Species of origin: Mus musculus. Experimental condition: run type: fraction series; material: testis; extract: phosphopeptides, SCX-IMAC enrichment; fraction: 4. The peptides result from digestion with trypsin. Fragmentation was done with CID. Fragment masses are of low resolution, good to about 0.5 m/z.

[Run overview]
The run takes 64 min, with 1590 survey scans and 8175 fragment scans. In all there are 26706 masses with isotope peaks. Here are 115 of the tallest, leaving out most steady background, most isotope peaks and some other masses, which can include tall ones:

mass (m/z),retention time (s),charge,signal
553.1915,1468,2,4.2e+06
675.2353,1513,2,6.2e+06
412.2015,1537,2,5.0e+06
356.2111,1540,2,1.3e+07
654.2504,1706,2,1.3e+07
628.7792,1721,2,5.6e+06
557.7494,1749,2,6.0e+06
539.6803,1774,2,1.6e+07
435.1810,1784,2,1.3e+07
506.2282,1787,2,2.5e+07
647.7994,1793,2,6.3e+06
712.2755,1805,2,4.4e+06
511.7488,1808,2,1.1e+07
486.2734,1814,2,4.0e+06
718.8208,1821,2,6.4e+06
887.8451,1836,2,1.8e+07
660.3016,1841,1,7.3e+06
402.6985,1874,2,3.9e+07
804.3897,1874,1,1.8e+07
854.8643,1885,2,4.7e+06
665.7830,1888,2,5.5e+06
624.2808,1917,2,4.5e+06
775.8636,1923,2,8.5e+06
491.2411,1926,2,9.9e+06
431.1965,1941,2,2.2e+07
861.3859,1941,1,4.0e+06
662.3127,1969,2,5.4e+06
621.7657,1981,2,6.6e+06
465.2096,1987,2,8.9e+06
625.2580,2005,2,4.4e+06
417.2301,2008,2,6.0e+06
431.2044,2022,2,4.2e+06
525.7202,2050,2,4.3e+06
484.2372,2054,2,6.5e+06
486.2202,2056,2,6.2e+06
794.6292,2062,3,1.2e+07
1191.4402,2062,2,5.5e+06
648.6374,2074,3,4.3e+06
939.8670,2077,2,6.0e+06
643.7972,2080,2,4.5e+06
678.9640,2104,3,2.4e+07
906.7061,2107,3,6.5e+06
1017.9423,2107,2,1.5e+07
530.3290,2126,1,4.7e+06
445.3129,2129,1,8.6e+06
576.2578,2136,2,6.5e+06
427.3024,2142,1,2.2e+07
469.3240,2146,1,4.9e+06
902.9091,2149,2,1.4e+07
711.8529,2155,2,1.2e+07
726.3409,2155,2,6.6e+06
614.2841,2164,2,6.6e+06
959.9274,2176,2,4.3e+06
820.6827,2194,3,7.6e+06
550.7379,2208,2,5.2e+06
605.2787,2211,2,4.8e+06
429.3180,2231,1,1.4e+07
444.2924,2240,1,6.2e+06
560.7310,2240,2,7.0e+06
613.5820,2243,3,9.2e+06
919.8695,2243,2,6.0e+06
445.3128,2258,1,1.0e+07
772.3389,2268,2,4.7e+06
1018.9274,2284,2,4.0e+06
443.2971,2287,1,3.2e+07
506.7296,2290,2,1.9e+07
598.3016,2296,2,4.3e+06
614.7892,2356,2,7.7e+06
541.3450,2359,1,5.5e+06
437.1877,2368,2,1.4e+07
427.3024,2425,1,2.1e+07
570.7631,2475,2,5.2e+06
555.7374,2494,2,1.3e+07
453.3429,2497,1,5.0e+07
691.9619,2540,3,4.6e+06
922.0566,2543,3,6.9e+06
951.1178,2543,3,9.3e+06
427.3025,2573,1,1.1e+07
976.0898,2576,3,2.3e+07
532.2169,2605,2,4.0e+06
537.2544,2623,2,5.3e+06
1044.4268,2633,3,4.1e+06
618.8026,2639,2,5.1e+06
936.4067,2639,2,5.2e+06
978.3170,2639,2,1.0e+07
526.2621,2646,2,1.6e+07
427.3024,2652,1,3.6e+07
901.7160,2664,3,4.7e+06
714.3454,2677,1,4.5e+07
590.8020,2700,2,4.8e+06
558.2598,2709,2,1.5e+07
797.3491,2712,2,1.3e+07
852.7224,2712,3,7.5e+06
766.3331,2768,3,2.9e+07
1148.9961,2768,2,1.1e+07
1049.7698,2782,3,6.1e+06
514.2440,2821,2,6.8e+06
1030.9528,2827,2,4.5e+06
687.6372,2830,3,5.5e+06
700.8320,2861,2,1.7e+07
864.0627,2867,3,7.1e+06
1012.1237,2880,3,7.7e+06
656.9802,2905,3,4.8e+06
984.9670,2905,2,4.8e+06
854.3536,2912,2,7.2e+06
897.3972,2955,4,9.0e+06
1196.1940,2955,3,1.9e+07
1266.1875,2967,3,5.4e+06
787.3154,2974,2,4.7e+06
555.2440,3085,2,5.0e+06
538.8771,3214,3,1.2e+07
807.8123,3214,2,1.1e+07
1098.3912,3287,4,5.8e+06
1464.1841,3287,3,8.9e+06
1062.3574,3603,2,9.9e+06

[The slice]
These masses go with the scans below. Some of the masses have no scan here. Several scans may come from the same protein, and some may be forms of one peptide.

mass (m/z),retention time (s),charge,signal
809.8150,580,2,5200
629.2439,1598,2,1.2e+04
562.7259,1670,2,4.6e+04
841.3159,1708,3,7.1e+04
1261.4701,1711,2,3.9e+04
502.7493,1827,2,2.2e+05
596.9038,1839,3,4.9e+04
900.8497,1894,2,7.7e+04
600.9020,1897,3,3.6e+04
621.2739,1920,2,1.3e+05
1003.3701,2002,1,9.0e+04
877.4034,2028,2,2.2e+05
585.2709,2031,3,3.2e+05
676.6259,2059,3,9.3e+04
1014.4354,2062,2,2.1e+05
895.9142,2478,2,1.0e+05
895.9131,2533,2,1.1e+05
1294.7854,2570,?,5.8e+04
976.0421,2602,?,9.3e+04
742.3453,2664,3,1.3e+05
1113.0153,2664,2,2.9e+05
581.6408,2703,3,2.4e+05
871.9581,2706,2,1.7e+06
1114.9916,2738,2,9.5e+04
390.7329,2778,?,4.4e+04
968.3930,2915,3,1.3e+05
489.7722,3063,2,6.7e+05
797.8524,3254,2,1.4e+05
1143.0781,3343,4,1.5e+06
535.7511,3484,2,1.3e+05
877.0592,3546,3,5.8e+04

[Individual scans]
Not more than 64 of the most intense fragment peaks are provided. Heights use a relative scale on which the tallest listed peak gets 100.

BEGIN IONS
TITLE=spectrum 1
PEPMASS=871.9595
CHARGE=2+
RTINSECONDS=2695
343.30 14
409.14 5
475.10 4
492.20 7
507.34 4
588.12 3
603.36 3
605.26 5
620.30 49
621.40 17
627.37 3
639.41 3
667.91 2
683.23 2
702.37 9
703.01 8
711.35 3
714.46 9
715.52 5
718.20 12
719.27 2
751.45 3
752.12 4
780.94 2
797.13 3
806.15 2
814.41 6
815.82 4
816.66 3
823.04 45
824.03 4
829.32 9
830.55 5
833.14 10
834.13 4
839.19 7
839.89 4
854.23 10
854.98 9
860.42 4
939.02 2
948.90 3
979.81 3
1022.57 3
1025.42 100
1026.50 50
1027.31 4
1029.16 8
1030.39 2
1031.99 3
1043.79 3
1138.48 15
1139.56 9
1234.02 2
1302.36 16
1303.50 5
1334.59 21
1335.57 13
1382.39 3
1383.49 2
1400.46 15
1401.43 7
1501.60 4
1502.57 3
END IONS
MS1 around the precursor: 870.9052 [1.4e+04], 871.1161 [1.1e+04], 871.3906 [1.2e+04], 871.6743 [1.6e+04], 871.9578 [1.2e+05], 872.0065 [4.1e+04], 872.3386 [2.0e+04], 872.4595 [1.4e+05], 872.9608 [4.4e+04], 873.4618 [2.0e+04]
Peptide call: LQS[Phospho]PVLPVDSANVPVK, secure
Source protein: Acrosomal protein KIAA1210 (Kiaa1210, E9Q0C6)
Peak identities:
- 1025.42: y10
- 1026.50: y10 13C
- 620.30: b6-H3PO4
- 823.04: p-H3PO4 2+
- 1334.59: y13
- 621.40: b6-H3PO4 13C
- 1400.46: b13
- 1138.48: y11
- 1335.57: y13 13C
- 718.20: b6
- 714.46: y7
- 702.37: y14-H3PO4 2+
- 829.32: y8
- 1139.56: y11 13C
- 1401.43: b13 13C
- 409.14: b3
- 605.26: b5
- 715.52: y7 13C
- 1501.60: y14
- 1502.57: y14 13C
- 588.12: b5-NH3
- 627.37: y6
- 667.91: y13 2+
- 719.27: b6 13C

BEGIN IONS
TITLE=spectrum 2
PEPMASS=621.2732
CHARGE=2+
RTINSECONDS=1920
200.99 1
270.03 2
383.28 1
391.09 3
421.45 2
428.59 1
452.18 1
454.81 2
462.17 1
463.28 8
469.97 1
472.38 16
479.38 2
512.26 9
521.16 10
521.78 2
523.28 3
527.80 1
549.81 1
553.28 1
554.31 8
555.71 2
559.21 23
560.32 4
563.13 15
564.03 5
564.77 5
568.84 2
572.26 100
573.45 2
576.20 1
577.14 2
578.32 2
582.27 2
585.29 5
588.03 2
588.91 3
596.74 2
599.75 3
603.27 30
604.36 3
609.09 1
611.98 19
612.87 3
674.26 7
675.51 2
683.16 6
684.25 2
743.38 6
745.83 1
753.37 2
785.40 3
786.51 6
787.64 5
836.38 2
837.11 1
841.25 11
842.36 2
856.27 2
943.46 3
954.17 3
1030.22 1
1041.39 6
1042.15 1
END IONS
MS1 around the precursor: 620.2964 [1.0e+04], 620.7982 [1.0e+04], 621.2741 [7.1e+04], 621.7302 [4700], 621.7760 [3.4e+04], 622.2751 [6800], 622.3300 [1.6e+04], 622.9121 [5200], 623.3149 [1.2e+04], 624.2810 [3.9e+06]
Peptide call: LSSLS[Phospho]DPASER, secure
Source protein: Isoform 2 of Sorbin and SH3 domain-containing protein 1 (Sorbs1, Q62417-2) (or a close relative)
Peak identities:
- 572.26: p-H3PO4 2+
- 559.21: y5
- 611.98: p-H2O 2+
- 472.38: y9-H3PO4 2+
- 841.25: y7
- 521.16: y9 2+
- 512.26: y9-H2O 2+
- 674.26: y6
- 743.38: y7-H3PO4
- 1041.39: y9
- 683.16: b6
- 564.77: y10 2+
- 585.29: b6-H3PO4
- 560.32: y5 13C
- 943.46: y9-H3PO4
- 391.09: y3
- 270.03: b3-H2O
- 856.27: y8-H3PO4
- 842.36: y7 13C
- 684.25: b6 13C
- 753.37: b8-H3PO4
- 462.17: y4

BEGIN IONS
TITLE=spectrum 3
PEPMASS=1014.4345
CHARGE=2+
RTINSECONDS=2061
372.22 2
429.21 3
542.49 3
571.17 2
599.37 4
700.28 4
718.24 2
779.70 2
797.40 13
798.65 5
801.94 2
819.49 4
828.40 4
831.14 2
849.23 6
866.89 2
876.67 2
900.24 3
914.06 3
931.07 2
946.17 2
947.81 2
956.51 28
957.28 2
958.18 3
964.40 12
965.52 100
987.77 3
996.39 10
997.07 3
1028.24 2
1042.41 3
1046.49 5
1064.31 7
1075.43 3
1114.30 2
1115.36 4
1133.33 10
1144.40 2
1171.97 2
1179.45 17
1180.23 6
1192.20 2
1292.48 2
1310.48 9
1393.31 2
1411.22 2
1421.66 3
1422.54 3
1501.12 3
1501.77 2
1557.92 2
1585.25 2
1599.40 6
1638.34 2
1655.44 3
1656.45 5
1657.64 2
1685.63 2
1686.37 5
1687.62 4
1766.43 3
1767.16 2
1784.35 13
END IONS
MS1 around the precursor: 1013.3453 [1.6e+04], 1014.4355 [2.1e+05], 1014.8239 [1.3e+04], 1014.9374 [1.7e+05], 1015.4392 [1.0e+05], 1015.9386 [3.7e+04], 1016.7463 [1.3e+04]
Peptide call: LSGDSEEMSQS[Phospho]PTGLGQPK, probable
Source protein: Bromodomain adjacent to zinc finger domain protein 2A (Baz2a, Q91YE5)
Peak identities:
- 965.52: p-H3PO4 2+
- 1179.45: y11
- 797.40: y8
- 964.40: y9
- 1133.33: b11-H3PO4
- 1310.48: y12
- 1064.31: b10
- 1599.40: b15
- 849.23: b8
- 1656.45: b16
- 828.40: y15 2+
- 599.37: y6
- 1075.43: y10-NH3
- 429.21: y4
- 1421.66: y13-H2O
- 571.17: b6-H2O
- 1292.48: y12-H2O
- 718.24: b7
- 372.22: y3
- 1657.64: b16 13C

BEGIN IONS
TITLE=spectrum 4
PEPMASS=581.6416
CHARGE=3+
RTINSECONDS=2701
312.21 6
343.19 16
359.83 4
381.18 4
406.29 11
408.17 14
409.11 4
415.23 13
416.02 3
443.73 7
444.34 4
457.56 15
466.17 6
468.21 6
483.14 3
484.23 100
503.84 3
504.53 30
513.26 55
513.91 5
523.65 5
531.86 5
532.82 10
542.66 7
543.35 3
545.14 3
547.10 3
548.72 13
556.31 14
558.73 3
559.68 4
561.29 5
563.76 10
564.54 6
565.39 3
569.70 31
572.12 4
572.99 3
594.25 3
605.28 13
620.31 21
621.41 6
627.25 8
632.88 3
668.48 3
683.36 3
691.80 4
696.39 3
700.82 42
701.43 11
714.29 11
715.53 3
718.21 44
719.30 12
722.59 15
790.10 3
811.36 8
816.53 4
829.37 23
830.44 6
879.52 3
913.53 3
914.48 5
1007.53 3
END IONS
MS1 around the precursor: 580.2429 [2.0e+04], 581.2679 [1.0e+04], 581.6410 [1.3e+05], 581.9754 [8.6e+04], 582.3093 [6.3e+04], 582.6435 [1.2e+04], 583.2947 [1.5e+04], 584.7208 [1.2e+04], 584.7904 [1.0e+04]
Same neutral mass as scan 1, in a different charge state and at about the same time. Shared peaks include scan 1's b5, b6, y6, y7 and y8.
Peptide call: LQS[Phospho]PVLPVDSANVPVK, secure
Source protein: Acrosomal protein KIAA1210 (Kiaa1210, E9Q0C6)
Peak identities:
- 513.26: y10 2+
- 718.21: b6
- 700.82: b13 2+
- 569.70: y11 2+
- 829.37: y8
- 620.31: b6-H3PO4
- 343.19: y3
- 457.56: b8 2+
- 408.17: b4-H3PO4 or b7 2+
- 556.31: y5
- 415.23: y8 2+
- 605.28: b5
- 719.30: b6 13C
- 406.29: y8-H2O 2+
- 714.29: y7
- 627.25: y6
- 621.41: b6-H3PO4 13C
- 830.44: y8 13C
- 914.48: b8
- 816.53: b8-H3PO4
- 381.18: a3

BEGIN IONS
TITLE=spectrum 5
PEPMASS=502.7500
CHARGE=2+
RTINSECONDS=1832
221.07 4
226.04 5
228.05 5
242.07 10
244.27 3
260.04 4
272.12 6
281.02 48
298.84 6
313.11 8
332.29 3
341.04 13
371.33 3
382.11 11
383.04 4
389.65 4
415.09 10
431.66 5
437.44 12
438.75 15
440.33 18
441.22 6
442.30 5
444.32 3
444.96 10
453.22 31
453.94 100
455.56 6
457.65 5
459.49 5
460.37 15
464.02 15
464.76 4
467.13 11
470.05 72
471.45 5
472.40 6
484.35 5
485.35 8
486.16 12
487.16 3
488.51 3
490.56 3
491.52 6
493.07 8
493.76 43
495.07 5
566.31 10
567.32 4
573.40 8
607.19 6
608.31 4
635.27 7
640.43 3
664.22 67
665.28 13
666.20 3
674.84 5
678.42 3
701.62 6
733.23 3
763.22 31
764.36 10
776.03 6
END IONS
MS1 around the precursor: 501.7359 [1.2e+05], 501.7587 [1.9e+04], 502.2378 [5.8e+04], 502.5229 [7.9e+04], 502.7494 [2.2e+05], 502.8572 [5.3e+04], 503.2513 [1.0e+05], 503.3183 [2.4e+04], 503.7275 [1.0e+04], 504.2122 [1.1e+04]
Peptide call: AGIVGS[Phospho]PAPR, secure
Source protein: Testis-specific Y-encoded-like protein 1 (Tspyl1, O88852)
Peak identities:
- 453.94: p-H3PO4 2+
- 664.22: y6
- 493.76: p-H2O 2+
- 763.22: y7
- 440.33: y4
- 438.75: y8 2+
- 341.04: b4
- 467.13: b6-H3PO4 or y9 2+
- 382.11: y7 2+
- 242.07: b3
- 566.31: y6-H3PO4
- 764.36: y7 13C
- 313.11: a4
- 635.27: b8-H3PO4
- 272.12: y2
- 607.19: y5
- 441.22: y4 13C
- 567.32: y6-H3PO4 13C
- 733.23: b8

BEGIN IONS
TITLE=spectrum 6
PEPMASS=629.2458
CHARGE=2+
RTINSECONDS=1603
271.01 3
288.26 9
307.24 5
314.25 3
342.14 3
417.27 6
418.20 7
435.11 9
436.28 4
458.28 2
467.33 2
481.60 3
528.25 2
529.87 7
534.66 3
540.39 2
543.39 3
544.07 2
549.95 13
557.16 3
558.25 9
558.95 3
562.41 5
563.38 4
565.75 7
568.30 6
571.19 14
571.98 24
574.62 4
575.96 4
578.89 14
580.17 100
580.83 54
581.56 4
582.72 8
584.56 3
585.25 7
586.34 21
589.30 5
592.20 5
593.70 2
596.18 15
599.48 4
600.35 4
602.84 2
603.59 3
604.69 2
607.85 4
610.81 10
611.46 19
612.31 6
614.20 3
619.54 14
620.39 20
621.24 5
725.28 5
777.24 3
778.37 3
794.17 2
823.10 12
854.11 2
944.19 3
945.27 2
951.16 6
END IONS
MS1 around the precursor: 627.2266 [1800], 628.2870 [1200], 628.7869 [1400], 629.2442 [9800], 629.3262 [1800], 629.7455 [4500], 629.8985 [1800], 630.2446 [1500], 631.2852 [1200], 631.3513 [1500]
Peptide call: TPDS[Phospho]NLDQC[Carbamidomethyl]K, favoured
Source protein: High affinity cationic amino acid transporter 1 (Slc7a1, Q09143), if the peptide is right
Peak identities:
- 580.17: p-H3PO4 2+
- 620.39: p-H2O 2+
- 578.89: y9 2+
- 549.95: y4
- 823.10: b7
- 435.11: y3
- 951.16: b8
- 725.28: b7-H3PO4
- 944.19: y7
- 777.24: y6
- 945.27: y7 13C

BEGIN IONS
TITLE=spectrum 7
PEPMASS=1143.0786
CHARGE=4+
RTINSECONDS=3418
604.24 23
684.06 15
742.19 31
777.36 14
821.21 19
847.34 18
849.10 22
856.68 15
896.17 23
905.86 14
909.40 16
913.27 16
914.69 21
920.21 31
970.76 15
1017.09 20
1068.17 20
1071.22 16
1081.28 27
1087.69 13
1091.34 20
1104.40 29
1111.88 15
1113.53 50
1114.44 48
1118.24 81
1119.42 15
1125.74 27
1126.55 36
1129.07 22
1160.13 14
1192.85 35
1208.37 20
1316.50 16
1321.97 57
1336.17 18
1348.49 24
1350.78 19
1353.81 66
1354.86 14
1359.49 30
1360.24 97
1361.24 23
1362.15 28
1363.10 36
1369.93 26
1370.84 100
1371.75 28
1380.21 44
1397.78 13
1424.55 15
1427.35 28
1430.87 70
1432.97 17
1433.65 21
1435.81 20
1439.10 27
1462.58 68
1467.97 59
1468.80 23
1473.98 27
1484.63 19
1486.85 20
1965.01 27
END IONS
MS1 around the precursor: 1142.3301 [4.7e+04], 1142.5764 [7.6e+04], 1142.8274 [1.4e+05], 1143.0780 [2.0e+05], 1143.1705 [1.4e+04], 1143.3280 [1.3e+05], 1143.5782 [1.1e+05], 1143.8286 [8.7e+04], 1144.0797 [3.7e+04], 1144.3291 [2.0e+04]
Peptide call: unassigned

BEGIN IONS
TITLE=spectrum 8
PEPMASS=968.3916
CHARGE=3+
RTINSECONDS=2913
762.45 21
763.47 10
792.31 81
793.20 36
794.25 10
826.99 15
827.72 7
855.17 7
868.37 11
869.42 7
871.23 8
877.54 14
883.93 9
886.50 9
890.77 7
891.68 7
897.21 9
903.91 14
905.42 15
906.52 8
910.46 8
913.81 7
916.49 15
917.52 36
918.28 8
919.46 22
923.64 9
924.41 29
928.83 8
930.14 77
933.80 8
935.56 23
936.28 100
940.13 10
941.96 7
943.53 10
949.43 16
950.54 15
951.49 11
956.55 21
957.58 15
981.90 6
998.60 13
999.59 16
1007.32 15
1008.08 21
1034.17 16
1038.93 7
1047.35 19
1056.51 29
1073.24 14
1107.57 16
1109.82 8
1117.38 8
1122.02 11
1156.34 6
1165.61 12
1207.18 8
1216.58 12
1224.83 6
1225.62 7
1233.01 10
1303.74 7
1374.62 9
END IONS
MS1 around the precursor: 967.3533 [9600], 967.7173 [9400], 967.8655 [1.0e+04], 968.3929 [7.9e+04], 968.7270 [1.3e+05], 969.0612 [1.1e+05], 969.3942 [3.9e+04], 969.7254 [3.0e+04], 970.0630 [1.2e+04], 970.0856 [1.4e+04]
Peptide call: GVSNDTSS[Phospho]LET[Phospho]ERGFEELPLC[Carbamidomethyl]SC[Carbamidomethyl]R, outside chance or GVSNDTS[Phospho]S[Phospho]LETERGFEELPLC[Carbamidomethyl]SC[Carbamidomethyl]R, outside chance or GVS[Phospho]NDTS[Phospho]SLETERGFEELPLC[Carbamidomethyl]SC[Carbamidomethyl]R, outside chance or GVSNDTS[Phospho]SLET[Phospho]ERGFEELPLC[Carbamidomethyl]SC[Carbamidomethyl]R, outside chance
The fragments leave the site open.
Source protein: Histone-lysine N-methyltransferase EHMT2 (Ehmt2, Q9Z148), if the peptide is right
Peak identities under the best match:
- 792.31: y6
- 793.20: y6 13C
- 917.52: y14 2+
- 1056.51: b18 2+
- 935.56: b16 2+
- 762.45: y12 2+
- 905.42: y7
- 826.99: y13 2+
- 1165.61: y18 2+
- 1122.02: y17 2+
- 886.50: b16-H3PO4 2+
- 906.52: y7 13C
- 981.90: y15 2+
- 1224.83: y20-H3PO4 2+

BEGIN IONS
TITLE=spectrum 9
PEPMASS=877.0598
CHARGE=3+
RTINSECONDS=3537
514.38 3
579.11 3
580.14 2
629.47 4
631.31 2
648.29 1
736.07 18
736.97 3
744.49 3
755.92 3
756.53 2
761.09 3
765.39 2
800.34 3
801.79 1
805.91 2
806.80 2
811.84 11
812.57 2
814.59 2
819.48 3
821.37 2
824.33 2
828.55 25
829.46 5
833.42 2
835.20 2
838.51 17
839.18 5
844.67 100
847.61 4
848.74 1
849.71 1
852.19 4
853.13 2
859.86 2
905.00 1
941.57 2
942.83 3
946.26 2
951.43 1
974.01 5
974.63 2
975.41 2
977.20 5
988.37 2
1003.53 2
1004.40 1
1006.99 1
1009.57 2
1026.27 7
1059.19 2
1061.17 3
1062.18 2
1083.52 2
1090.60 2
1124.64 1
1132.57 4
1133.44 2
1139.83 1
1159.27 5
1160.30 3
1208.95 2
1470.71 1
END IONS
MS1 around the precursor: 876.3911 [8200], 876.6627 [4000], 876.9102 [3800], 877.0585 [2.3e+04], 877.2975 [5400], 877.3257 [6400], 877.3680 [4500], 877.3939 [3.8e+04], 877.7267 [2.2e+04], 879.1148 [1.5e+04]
Peptide call: APS[Phospho]QDS[Phospho]LDGKPLQEQMDDLLLR, secure
Source protein: Eukaryotic translation initiation factor 2D (Eif2d, Q61211)
Peak identities:
- 844.67: p-H3PO4 3+
- 828.55: y14 2+
- 736.07: y12 2+
- 1026.27: y17 2+
- 977.20: y17-H3PO4 2+
- 1159.27: b10
- 1132.57: y9
- 629.47: y5
- 514.38: y4
- 1160.30: b10 13C
- 579.11: b5
- 744.49: y6
- 819.48: y14-H2O 2+
- 1083.52: y18 2+
- 1009.57: b18-H3PO4 2+
- 1133.44: y9 13C

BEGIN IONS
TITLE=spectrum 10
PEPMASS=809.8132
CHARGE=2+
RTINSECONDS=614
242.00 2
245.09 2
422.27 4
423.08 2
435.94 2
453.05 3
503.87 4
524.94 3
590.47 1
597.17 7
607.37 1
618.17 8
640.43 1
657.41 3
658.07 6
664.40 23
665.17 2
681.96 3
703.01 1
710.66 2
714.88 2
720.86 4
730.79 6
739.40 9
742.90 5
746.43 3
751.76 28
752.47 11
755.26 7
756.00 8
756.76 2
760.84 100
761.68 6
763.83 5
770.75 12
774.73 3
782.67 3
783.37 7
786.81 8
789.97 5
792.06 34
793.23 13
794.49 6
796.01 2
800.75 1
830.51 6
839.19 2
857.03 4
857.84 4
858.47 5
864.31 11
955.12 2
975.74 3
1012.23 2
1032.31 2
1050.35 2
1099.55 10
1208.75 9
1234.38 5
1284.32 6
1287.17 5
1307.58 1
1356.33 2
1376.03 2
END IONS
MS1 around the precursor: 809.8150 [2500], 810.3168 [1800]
Peptide call: ASEGS[Phospho]GGEAEGGQSTSK, probable
Source protein: MAGE family member A13 (Magea13, Q99PA7)
Peak identities:
- 760.84: p-H3PO4 2+
- 664.40: y7
- 864.31: y9
- 1099.55: b13-H3PO4
- 755.26: b8
- 730.79: y15 2+
- 1284.32: b14
- 422.27: y4
- 681.96: y15-H3PO4 2+
- 1012.23: b11

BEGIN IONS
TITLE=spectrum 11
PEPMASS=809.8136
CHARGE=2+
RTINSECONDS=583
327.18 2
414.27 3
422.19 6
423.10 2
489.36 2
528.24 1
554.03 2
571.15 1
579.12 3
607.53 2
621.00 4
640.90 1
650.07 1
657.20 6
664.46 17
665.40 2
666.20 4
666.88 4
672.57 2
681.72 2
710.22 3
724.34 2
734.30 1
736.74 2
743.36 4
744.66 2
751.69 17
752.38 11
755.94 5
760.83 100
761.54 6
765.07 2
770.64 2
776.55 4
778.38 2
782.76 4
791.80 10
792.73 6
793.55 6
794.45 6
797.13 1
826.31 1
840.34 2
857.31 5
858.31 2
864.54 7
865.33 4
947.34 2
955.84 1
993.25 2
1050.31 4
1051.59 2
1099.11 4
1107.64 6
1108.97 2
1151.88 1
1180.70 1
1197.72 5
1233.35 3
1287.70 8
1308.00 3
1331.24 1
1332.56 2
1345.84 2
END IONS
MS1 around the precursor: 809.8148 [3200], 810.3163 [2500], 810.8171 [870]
Peptide call: ASEGS[Phospho]GGEAEGGQSTSK, probable or AS[Phospho]EGSGGEAEGGQSTSK, outside chance
The fragments leave the site open.
Source protein: MAGE family member A13 (Magea13, Q99PA7)
Peak identities under the best match:
- 760.83: p-H3PO4 2+
- 664.46: y7
- 1287.70: b15-H3PO4
- 864.54: y9
- 793.55: y8
- 1107.64: y12
- 857.31: b10-H3PO4
- 776.55: y8-NH3
- 414.27: b5-H3PO4
- 858.31: b10-H3PO4 13C
- 607.53: y6
- 327.18: b4-H2O
- 665.40: y7 13C
- 528.24: b7-H3PO4

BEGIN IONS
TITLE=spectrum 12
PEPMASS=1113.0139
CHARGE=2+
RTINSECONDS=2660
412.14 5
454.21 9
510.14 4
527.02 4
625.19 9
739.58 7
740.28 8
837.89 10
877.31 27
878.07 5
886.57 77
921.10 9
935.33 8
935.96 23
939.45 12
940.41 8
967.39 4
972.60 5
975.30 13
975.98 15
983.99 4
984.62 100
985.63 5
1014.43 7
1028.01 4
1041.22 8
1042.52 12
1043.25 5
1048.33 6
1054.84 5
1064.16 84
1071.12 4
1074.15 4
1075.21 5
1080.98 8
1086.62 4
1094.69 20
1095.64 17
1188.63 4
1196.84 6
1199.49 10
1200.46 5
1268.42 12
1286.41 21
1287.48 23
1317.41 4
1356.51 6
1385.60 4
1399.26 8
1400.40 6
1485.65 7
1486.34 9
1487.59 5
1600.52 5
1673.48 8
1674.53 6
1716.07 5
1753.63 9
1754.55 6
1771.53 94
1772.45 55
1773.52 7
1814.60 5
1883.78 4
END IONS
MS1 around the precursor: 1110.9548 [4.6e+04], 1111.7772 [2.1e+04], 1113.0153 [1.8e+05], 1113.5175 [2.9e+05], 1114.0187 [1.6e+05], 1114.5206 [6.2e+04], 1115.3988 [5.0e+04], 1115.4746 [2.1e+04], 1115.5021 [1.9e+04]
Peptide call: SGLPVPSTSISSATAEDDVS[Phospho]PK, secure
Source protein: Acrosomal protein KIAA1210 (Kiaa1210, E9Q0C6)
Peak identities:
- 984.62: y19 2+
- 1771.53: y17
- 1064.16: p-H3PO4 2+
- 886.57: y17 2+
- 1772.45: y17 13C
- 877.31: y17-H2O 2+
- 935.96: y18 2+
- 1286.41: y12
- 975.30: y19-H2O 2+
- 939.45: b10
- 1268.42: y12-H2O
- 1199.49: y11
- 837.89: y16 2+
- 454.21: b5
- 1486.34: y14
- 625.19: y5
- 1753.63: y17-H2O
- 935.33: y19-H3PO4 2+
- 1041.22: y9
- 740.28: y6
- 1485.65: b16
- 1014.43: y10-H3PO4
- 1356.51: b15
- 1754.55: y17-H2O 13C
- 412.14: y4-H3PO4
- 1814.60: b19
- 1200.46: y11 13C
- 1600.52: b17
- 1883.78: b20-H3PO4
- 1188.63: y12-H3PO4
- 510.14: y4
- 527.02: y5-H3PO4

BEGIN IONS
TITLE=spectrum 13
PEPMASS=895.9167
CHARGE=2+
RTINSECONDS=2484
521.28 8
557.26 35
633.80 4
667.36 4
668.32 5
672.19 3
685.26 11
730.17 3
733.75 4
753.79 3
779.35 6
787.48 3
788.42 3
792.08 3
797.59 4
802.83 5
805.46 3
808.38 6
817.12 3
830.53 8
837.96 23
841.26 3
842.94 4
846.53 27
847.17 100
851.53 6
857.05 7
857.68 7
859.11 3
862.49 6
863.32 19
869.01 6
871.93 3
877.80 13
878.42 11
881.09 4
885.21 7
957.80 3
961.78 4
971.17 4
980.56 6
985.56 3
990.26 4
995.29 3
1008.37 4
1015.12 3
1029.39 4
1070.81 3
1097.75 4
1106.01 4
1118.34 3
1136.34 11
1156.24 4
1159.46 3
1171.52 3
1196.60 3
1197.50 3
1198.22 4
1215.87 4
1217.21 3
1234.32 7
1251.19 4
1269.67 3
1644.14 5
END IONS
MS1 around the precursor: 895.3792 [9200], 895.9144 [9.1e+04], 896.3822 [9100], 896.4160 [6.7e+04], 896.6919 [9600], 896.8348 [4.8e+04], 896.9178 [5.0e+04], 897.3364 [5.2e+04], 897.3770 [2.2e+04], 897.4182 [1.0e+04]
Peptide call: FSSSSVS[Phospho]GSSLQPALEK, uncertain or FSSSS[Phospho]VSGSSLQPALEK, outside chance or FSS[Phospho]SSVSGSSLQPALEK, outside chance or FSSSSVSGS[Phospho]SLQPALEK, outside chance
The fragments leave the site open.
Source protein: Acrosomal protein KIAA1210 (Kiaa1210, E9Q0C6)
Peak identities under the best match:
- 847.17: p-H3PO4 2+
- 557.26: y5
- 1136.34: b12-H3PO4
- 685.26: y6
- 1234.32: b12
- 808.38: b9-H3PO4
- 668.32: y6-NH3
- 1008.37: b11-H3PO4
- 667.36: y6-H2O
- 1029.39: y10
- 1196.60: y11

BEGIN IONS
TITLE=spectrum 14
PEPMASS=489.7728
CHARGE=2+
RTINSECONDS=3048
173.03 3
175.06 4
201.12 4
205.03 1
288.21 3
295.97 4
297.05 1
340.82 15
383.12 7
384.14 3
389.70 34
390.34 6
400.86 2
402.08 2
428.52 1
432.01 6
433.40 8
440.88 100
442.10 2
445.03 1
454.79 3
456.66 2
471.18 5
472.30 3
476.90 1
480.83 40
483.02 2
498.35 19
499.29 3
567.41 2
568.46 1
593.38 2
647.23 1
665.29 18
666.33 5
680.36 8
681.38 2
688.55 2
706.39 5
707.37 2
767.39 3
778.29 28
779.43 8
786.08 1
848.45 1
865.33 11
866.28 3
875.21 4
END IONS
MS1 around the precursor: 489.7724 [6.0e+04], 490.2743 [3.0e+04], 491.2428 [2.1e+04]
Peptide call: LSIS[Phospho]PLIR, secure
Source protein: Acrosomal protein KIAA1210 (Kiaa1210, E9Q0C6)
Peak identities:
- 440.88: p-H3PO4 2+
- 480.83: p-H2O 2+
- 389.70: y6 2+
- 778.29: y6
- 498.35: y4
- 665.29: y5
- 340.82: y6-H3PO4 2+
- 865.33: y7
- 779.43: y6 13C
- 433.40: y7 2+
- 680.36: y6-H3PO4
- 383.12: b4-H3PO4
- 706.39: b7-H3PO4
- 666.33: y5 13C
- 201.12: b2
- 175.06: y1
- 295.97: b3-H2O
- 288.21: y2
- 866.28: y7 13C
- 767.39: y7-H3PO4
- 173.03: a2
- 499.29: y4 13C
- 681.38: y6-H3PO4 13C
- 567.41: y5-H3PO4
- 593.38: b6-H3PO4
- 707.37: b7-H3PO4 13C

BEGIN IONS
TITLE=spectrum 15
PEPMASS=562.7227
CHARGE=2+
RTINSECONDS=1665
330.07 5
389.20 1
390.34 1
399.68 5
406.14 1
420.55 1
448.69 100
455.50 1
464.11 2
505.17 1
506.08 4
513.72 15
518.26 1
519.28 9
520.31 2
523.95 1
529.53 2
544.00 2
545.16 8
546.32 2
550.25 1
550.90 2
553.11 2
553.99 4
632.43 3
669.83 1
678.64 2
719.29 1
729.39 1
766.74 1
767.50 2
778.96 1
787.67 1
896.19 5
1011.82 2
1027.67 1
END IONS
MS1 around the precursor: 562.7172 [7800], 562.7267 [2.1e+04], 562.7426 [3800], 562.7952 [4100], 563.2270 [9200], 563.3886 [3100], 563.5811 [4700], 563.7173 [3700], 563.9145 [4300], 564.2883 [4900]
Peptide call: LDPS[Phospho]PEAC[Carbamidomethyl]R, uncertain
Source protein: Protein phosphatase Slingshot homolog 2 (Ssh2, Q5SW75), if the peptide is right
Peak identities:
- 448.69: y7 2+
- 513.72: p-H3PO4 2+
- 399.68: y7-H3PO4 2+
- 553.99: p-H2O 2+
- 632.43: y5

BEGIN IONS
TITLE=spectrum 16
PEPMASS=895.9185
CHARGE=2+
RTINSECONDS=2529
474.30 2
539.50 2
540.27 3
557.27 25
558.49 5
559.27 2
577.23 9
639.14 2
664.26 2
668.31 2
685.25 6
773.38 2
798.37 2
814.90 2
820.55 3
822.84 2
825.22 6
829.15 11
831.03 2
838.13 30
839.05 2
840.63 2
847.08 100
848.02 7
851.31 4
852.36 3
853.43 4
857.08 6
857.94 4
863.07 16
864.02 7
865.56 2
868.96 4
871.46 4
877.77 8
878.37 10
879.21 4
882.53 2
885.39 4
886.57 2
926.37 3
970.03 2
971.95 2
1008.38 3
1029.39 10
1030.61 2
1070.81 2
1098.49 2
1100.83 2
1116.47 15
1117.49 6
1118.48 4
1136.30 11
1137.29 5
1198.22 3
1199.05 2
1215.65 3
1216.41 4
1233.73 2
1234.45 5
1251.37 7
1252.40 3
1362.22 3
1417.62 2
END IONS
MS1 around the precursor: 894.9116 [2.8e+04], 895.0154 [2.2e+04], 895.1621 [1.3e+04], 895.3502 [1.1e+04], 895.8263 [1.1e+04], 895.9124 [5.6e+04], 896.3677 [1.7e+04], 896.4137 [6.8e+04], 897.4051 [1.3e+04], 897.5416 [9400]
Peptide call: FS[Phospho]SSSVSGSSLQPALEK, outside chance or FSS[Phospho]SSVSGSSLQPALEK, outside chance or FSSS[Phospho]SVSGSSLQPALEK, outside chance or FSSSS[Phospho]VSGSSLQPALEK, outside chance
The fragments leave the site open.
Source protein: Acrosomal protein KIAA1210 (Kiaa1210, E9Q0C6)
Peak identities under the best match:
- 847.08: p-H3PO4 2+
- 557.27: y5
- 1116.47: y11
- 1136.30: b12-H3PO4
- 1029.39: y10
- 577.23: b6-H3PO4
- 1117.49: y11 13C
- 685.25: y6
- 1137.29: b12-H3PO4 13C
- 1234.45: b12
- 1216.41: b12-H2O
- 885.39: y8
- 540.27: y5-NH3
- 1215.65: y12
- 1008.38: b11-H3PO4
- 1417.62: b15-H3PO4
- 798.37: y7
- 1098.49: y11-H2O
- 664.26: b7-H3PO4
- 886.57: y8 13C

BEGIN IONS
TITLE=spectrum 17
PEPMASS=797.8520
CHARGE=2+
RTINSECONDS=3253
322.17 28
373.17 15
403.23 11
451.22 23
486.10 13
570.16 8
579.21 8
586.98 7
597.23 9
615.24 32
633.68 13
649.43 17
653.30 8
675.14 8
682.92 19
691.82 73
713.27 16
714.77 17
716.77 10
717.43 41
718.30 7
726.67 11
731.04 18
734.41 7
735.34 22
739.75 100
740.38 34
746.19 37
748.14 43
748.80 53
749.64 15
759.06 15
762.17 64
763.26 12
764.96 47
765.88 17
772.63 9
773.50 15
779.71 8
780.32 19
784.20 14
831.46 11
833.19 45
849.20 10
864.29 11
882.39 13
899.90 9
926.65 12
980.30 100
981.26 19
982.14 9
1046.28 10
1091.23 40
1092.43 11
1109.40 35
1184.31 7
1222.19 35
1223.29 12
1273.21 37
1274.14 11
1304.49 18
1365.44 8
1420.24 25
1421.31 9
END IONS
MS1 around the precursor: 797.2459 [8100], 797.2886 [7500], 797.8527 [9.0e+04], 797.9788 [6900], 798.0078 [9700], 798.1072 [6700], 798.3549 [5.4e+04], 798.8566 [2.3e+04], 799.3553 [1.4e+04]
Peptide call: VIC[Carbamidomethyl]LEFSS[Phospho]QEFR, probable
Source protein: Protein phosphatase Slingshot homolog 2 (Ssh2, Q5SW75)
Peak identities:
- 980.30: y7
- 691.82: y10 2+
- 762.17: b6
- 748.80: p-H3PO4 2+
- 833.19: y6
- 746.19: y5
- 1273.21: b10
- 1109.40: y8
- 1222.19: y9
- 615.24: b5
- 322.17: y2
- 451.22: y3
- 735.34: y6-H3PO4
- 981.26: y7 13C
- 373.17: b3
- 486.10: b4
- 882.39: y7-H3PO4
- 1223.29: y9 13C
- 763.26: b6 13C
- 1274.14: b10 13C
- 831.46: b7-H2O
- 849.20: b7
- 1046.28: b9-H3PO4
- 597.23: b5-H2O
- 1365.44: y10-NH3
- 579.21: y4
- 734.41: a6

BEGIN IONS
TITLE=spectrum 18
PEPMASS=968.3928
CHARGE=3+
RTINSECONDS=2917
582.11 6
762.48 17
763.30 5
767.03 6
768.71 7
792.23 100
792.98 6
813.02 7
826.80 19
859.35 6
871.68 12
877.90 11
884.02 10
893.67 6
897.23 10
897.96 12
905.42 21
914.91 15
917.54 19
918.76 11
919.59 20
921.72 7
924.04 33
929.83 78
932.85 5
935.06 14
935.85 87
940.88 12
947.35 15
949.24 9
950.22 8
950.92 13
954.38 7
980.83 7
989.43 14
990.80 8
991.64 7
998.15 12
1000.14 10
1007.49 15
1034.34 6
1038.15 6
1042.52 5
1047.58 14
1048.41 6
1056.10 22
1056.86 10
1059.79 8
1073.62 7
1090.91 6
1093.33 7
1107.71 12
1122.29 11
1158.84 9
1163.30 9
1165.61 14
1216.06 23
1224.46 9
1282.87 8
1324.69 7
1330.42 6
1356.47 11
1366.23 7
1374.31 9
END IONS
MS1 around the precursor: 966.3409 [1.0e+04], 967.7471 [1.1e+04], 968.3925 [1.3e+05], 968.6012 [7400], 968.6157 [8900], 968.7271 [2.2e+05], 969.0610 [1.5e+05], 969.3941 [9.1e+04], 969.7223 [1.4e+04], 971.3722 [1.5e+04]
Peptide call: GVSNDTSS[Phospho]LET[Phospho]ERGFEELPLC[Carbamidomethyl]SC[Carbamidomethyl]R, uncertain or GVSNDTS[Phospho]SLET[Phospho]ERGFEELPLC[Carbamidomethyl]SC[Carbamidomethyl]R, outside chance or GVSNDT[Phospho]SSLET[Phospho]ERGFEELPLC[Carbamidomethyl]SC[Carbamidomethyl]R, outside chance
The fragments leave the site open.
Source protein: Histone-lysine N-methyltransferase EHMT2 (Ehmt2, Q9Z148)
Peak identities under the best match:
- 792.23: y6
- 935.85: p-H3PO4 3+
- 1216.06: y19 2+
- 1056.10: b19-H3PO4 2+ or b18 2+
- 905.42: y7
- 917.54: y14 2+
- 826.80: y13 2+
- 762.48: y12 2+
- 1007.49: b18-H3PO4 2+
- 989.43: y16-H3PO4 2+
- 1165.61: y18 2+
- 950.92: b17-H3PO4 2+
- 1122.29: y17 2+
- 1000.14: b17 2+
- 1374.31: y22 2+ or y23-H3PO4 2+
- 1163.30: y9
- 1224.46: y20-H3PO4 2+
- 990.80: b17-H2O 2+
- 768.71: b13 2+
- 1330.42: y21 2+
- 582.11: y4
- 1034.34: y8
- 932.85: y15-H3PO4 2+

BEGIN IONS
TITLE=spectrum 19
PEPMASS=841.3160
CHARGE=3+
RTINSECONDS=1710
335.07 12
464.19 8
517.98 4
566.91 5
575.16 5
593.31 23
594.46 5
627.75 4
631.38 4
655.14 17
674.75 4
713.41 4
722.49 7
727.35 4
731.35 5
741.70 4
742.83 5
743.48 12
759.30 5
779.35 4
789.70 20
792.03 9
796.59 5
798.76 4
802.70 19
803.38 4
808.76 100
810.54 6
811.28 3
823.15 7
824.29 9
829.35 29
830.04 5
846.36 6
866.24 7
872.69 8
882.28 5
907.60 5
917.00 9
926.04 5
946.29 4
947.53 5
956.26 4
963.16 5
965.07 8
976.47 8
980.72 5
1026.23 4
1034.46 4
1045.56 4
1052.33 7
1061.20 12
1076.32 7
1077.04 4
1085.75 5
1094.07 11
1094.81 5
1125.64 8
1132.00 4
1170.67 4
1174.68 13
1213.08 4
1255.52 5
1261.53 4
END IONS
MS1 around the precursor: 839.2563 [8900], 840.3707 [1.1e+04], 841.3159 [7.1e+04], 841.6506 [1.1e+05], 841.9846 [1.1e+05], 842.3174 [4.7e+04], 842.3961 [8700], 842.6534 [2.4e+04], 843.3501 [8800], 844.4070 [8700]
Peptide call: SPTPSTTSSPC[Carbamidomethyl]ASEADS[Phospho]GEEEC[Carbamidomethyl]R, probable
Source protein: Protein phosphatase Slingshot homolog 2 (Ssh2, Q5SW75)
Peak identities:
- 808.76: p-H3PO4 3+
- 593.31: y4
- 1174.68: b22 2+ or b12
- 1061.20: y8
- 335.07: y2
- 464.19: y3
- 1125.64: b22-H3PO4 2+
- 872.69: b17 2+
- 976.47: y17 2+
- 846.36: b9
- 882.28: y15 2+
- 759.30: b8
- 594.46: y4 13C
- 926.04: y16 2+
- 946.29: y7
- 1034.46: y9-H3PO4
- 1045.56: b21-H3PO4 2+
- 779.35: y6
- 674.75: y11 2+
- 517.98: y9-H3PO4 2+

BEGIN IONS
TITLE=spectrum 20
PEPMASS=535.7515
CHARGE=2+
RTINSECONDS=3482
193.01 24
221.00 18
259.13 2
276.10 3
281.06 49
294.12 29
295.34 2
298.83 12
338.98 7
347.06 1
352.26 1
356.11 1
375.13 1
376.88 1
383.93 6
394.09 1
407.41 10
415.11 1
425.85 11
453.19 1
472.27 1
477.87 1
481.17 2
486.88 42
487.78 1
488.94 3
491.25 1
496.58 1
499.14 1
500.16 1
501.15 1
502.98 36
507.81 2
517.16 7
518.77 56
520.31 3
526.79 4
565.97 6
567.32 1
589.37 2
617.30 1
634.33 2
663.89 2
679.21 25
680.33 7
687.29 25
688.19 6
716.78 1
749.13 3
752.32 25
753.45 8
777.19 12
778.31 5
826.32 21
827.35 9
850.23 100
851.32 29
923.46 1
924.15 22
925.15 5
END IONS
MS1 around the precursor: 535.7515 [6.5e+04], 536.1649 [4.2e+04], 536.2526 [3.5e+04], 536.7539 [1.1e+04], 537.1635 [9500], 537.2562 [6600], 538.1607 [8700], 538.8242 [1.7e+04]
Peptide call: GYYS[Phospho]LIFK, secure
Source protein: MAGE family member A13 (Magea13, Q99PA7)
Peak identities:
- 850.23: y6
- 486.88: p-H3PO4 2+
- 851.32: y6 13C
- 294.12: y2
- 687.29: y5
- 752.32: y6-H3PO4
- 679.21: b6-H3PO4
- 193.01: a2
- 924.15: b7
- 826.32: b7-H3PO4
- 221.00: b2
- 777.19: b6
- 425.85: y6 2+
- 407.41: y3
- 827.35: b7-H3PO4 13C
- 753.45: y6-H3PO4 13C
- 680.33: b6-H3PO4 13C
- 688.19: y5 13C
- 383.93: b3
- 565.97: b5-H3PO4
- 925.15: b7 13C
- 778.31: b6 13C
- 526.79: p-H2O 2+
- 749.13: a6
- 520.31: y4
- 276.10: y2-H2O
- 589.37: y5-H3PO4

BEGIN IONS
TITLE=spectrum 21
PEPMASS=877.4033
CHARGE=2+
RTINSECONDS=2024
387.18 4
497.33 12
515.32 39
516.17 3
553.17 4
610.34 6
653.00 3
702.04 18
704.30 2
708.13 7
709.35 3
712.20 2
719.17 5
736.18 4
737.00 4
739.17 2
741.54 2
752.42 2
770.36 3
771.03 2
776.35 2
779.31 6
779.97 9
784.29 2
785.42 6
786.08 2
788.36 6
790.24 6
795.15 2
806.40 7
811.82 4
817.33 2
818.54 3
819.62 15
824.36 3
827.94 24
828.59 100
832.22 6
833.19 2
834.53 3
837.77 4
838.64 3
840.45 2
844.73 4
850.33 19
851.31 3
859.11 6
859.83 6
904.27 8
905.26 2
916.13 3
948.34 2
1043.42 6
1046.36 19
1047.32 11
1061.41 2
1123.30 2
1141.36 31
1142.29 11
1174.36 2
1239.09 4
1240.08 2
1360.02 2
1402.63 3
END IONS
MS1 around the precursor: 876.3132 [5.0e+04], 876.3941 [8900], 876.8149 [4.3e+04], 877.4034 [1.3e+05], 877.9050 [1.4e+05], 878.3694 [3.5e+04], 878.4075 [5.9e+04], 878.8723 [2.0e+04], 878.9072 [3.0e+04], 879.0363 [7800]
Peptide call: LAS[Phospho]PMKPVPGT[Phospho]PPSSK, probable or LAS[Phospho]PMKPVPGTPPS[Phospho]SK, outside chance or LAS[Phospho]PMKPVPGTPPSS[Phospho]K, outside chance
The fragments leave the site open.
Source protein: Mediator of RNA polymerase II transcription subunit 1 (Med1, Q925J9)
Peak identities under the best match:
- 828.59: p-H3PO4 2+
- 515.32: y5
- 1141.36: b11-H3PO4
- 1046.36: y10
- 850.33: y8
- 702.04: y13 2+
- 497.33: y5-H2O
- 1047.32: y10 13C
- 1142.29: b11-H3PO4 13C
- 904.27: b8
- 708.13: b6
- 806.40: b8-H3PO4
- 788.36: b7-NH3
- 832.22: y8-H2O
- 610.34: b6-H3PO4
- 785.42: y14 2+
- 1402.63: y13
- 516.17: y5 13C
- 752.42: y8-H3PO4
- 905.26: b8 13C
- 948.34: y10-H3PO4

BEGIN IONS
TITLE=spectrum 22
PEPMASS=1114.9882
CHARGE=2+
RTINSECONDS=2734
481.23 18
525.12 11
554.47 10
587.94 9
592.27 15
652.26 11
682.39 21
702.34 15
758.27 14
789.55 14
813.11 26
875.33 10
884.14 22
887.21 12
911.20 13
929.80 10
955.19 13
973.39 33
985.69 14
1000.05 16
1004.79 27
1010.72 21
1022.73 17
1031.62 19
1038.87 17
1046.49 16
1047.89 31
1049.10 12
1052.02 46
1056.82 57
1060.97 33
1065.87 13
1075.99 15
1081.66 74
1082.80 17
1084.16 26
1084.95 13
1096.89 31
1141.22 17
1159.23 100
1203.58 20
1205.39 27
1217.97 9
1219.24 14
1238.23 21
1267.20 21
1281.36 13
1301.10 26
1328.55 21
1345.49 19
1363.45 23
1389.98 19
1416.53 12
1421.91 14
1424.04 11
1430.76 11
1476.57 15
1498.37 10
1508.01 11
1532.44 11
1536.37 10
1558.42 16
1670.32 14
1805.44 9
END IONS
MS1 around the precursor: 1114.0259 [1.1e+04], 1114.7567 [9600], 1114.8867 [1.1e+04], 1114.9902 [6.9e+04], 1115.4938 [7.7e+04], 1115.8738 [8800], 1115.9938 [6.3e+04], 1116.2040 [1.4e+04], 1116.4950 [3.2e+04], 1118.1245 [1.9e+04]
Peptide call: [Gln->pyro-Glu]-QPTC[Carbamidomethyl]TELASVSVSQSSS[Phospho]LER, outside chance or [Gln->pyro-Glu]-QPTC[Carbamidomethyl]TELASVSVSQSS[Phospho]SLER, outside chance or [Gln->pyro-Glu]-QPTC[Carbamidomethyl]TELASVSVSQS[Phospho]SSLER, outside chance or [Gln->pyro-Glu]-QPTC[Carbamidomethyl]TELASVSVS[Phospho]QSSSLER, outside chance
The fragments leave the site open.
Source protein: Acrosomal protein KIAA1210 (Kiaa1210, E9Q0C6)
Peak identities under the best match:
- 1159.23: y10
- 973.39: y8
- 813.11: b7
- 884.14: b8
- 1010.72: y18 2+ or y19-H3PO4 2+
- 1345.49: y12
- 1141.22: y10-H2O
- 1558.42: b15
- 758.27: y6
- 1065.87: p-H3PO4 2+
- 955.19: y8-H2O
- 1416.53: y13
- 875.33: y8-H3PO4

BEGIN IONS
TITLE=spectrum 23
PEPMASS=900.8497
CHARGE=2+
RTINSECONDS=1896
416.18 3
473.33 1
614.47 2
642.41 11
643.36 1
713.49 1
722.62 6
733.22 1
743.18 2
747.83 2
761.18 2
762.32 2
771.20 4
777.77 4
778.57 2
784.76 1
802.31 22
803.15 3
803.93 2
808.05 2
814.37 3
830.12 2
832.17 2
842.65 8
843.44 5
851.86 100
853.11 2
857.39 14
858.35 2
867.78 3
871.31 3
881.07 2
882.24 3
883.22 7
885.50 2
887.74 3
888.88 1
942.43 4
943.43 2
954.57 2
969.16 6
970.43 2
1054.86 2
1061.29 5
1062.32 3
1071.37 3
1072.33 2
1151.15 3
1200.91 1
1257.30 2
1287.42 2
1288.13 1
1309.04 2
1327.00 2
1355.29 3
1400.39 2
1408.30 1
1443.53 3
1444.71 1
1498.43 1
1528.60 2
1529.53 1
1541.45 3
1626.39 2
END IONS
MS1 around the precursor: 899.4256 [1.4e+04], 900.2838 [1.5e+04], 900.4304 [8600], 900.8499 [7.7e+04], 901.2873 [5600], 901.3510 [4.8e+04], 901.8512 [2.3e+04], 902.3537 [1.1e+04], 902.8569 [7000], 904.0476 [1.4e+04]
Peptide call: VC[Carbamidomethyl]GEGEEAS[Phospho]C[Carbamidomethyl]PELQR, secure
Source protein: Acrosomal protein KIAA1210 (Kiaa1210, E9Q0C6)
Peak identities:
- 851.86: p-H3PO4 2+
- 802.31: y6
- 642.41: y5
- 969.16: y7
- 1061.29: b10-H3PO4
- 942.43: y8-H3PO4
- 771.20: y13 2+
- 803.15: y6 13C
- 1355.29: y11
- 1443.53: y13-H3PO4
- 871.31: y7-H3PO4
- 814.37: b8-H2O
- 1062.32: b10-H3PO4 13C
- 416.18: y3
- 1541.45: y13
- 1071.37: y9-H3PO4
- 1257.30: y11-H3PO4
- 761.18: b7
- 1400.39: b13-H3PO4
- 943.43: y8-H3PO4 13C
- 1072.33: y9-H3PO4 13C
- 1528.60: b14-H3PO4
- 1287.42: b12-H3PO4
- 1529.53: b14-H3PO4 13C
- 1444.71: y13-H3PO4 13C
- 643.36: y5 13C

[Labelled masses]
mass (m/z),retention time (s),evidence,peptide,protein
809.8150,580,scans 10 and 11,ASEGS[Phospho]GGEAEGGQSTSK,Magea13
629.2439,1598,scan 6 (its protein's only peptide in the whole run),TPDS[Phospho]NLDQC[Carbamidomethyl]K (uncertain),"Slc7a1, if the peptide is right (rests on one peptide)"
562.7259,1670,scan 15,LDPS[Phospho]PEAC[Carbamidomethyl]R (only a guess),"Ssh2, if the peptide is right"
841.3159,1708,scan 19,SPTPSTTSSPC[Carbamidomethyl]ASEADS[Phospho]GEEEC[Carbamidomethyl]R,Ssh2
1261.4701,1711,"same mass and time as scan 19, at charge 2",SPTPSTTSSPC[Carbamidomethyl]ASEADS[Phospho]GEEEC[Carbamidomethyl]R,Ssh2
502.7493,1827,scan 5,AGIVGS[Phospho]PAPR,Tspyl1
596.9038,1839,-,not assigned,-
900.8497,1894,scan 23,VC[Carbamidomethyl]GEGEEAS[Phospho]C[Carbamidomethyl]PELQR,Kiaa1210
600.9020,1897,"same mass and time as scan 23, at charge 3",VC[Carbamidomethyl]GEGEEAS[Phospho]C[Carbamidomethyl]PELQR,Kiaa1210
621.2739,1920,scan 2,LSSLS[Phospho]DPASER,Sorbs1 (or a close relative)
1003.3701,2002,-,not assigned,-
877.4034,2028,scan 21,LAS[Phospho]PMKPVPGT[Phospho]PPSSK (site uncertain),Med1
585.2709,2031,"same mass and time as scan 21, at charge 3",LAS[Phospho]PMKPVPGT[Phospho]PPSSK (site uncertain),Med1
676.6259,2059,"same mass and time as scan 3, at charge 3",LSGDSEEMSQS[Phospho]PTGLGQPK,Baz2a
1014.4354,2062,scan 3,LSGDSEEMSQS[Phospho]PTGLGQPK,Baz2a
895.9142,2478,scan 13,FSSSSVS[Phospho]GSSLQPALEK (site uncertain),Kiaa1210
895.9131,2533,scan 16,FS[Phospho]SSSVSGSSLQPALEK (site uncertain),Kiaa1210
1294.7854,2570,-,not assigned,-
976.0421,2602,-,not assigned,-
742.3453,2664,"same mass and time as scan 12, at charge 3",SGLPVPSTSISSATAEDDVS[Phospho]PK,Kiaa1210
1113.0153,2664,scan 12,SGLPVPSTSISSATAEDDVS[Phospho]PK,Kiaa1210
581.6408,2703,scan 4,LQS[Phospho]PVLPVDSANVPVK,Kiaa1210
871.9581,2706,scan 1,LQS[Phospho]PVLPVDSANVPVK,Kiaa1210
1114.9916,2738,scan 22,[Gln->pyro-Glu]-QPTC[Carbamidomethyl]TELASVSVSQSSS[Phospho]LER (site uncertain),Kiaa1210
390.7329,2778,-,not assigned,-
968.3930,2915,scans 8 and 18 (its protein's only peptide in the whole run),GVSNDTSS[Phospho]LET[Phospho]ERGFEELPLC[Carbamidomethyl]SC[Carbamidomethyl]R (site uncertain),Ehmt2 (rests on one peptide)
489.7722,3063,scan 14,LSIS[Phospho]PLIR,Kiaa1210
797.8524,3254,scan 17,VIC[Carbamidomethyl]LEFSS[Phospho]QEFR,Ssh2
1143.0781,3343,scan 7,not assigned,-
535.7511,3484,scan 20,GYYS[Phospho]LIFK,Magea13
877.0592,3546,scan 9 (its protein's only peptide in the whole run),APS[Phospho]QDS[Phospho]LDGKPLQEQMDDLLLR,Eif2d (rests on one peptide)

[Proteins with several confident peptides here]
- Scans 1, 4, 12, 13, 14, 16, 22 and 23: 6 peptides of Acrosomal protein KIAA1210 (Kiaa1210, E9Q0C6). These scans cover residues 45-61, 118-125, 438-452, 474-495, 1066-1085 and 1374-1389 of its 1637 residues.
- Scans 10, 11 and 20: 2 peptides of MAGE family member A13 (Magea13, Q99PA7). These scans cover residues 55-71 and 120-127 of its 320 residues.
- Scans 17 and 19: 2 peptides of Protein phosphatase Slingshot homolog 2 (Ssh2, Q5SW75). These scans cover residues 9-31 and 527-538 of its 1423 residues. Scan 15 may belong here too.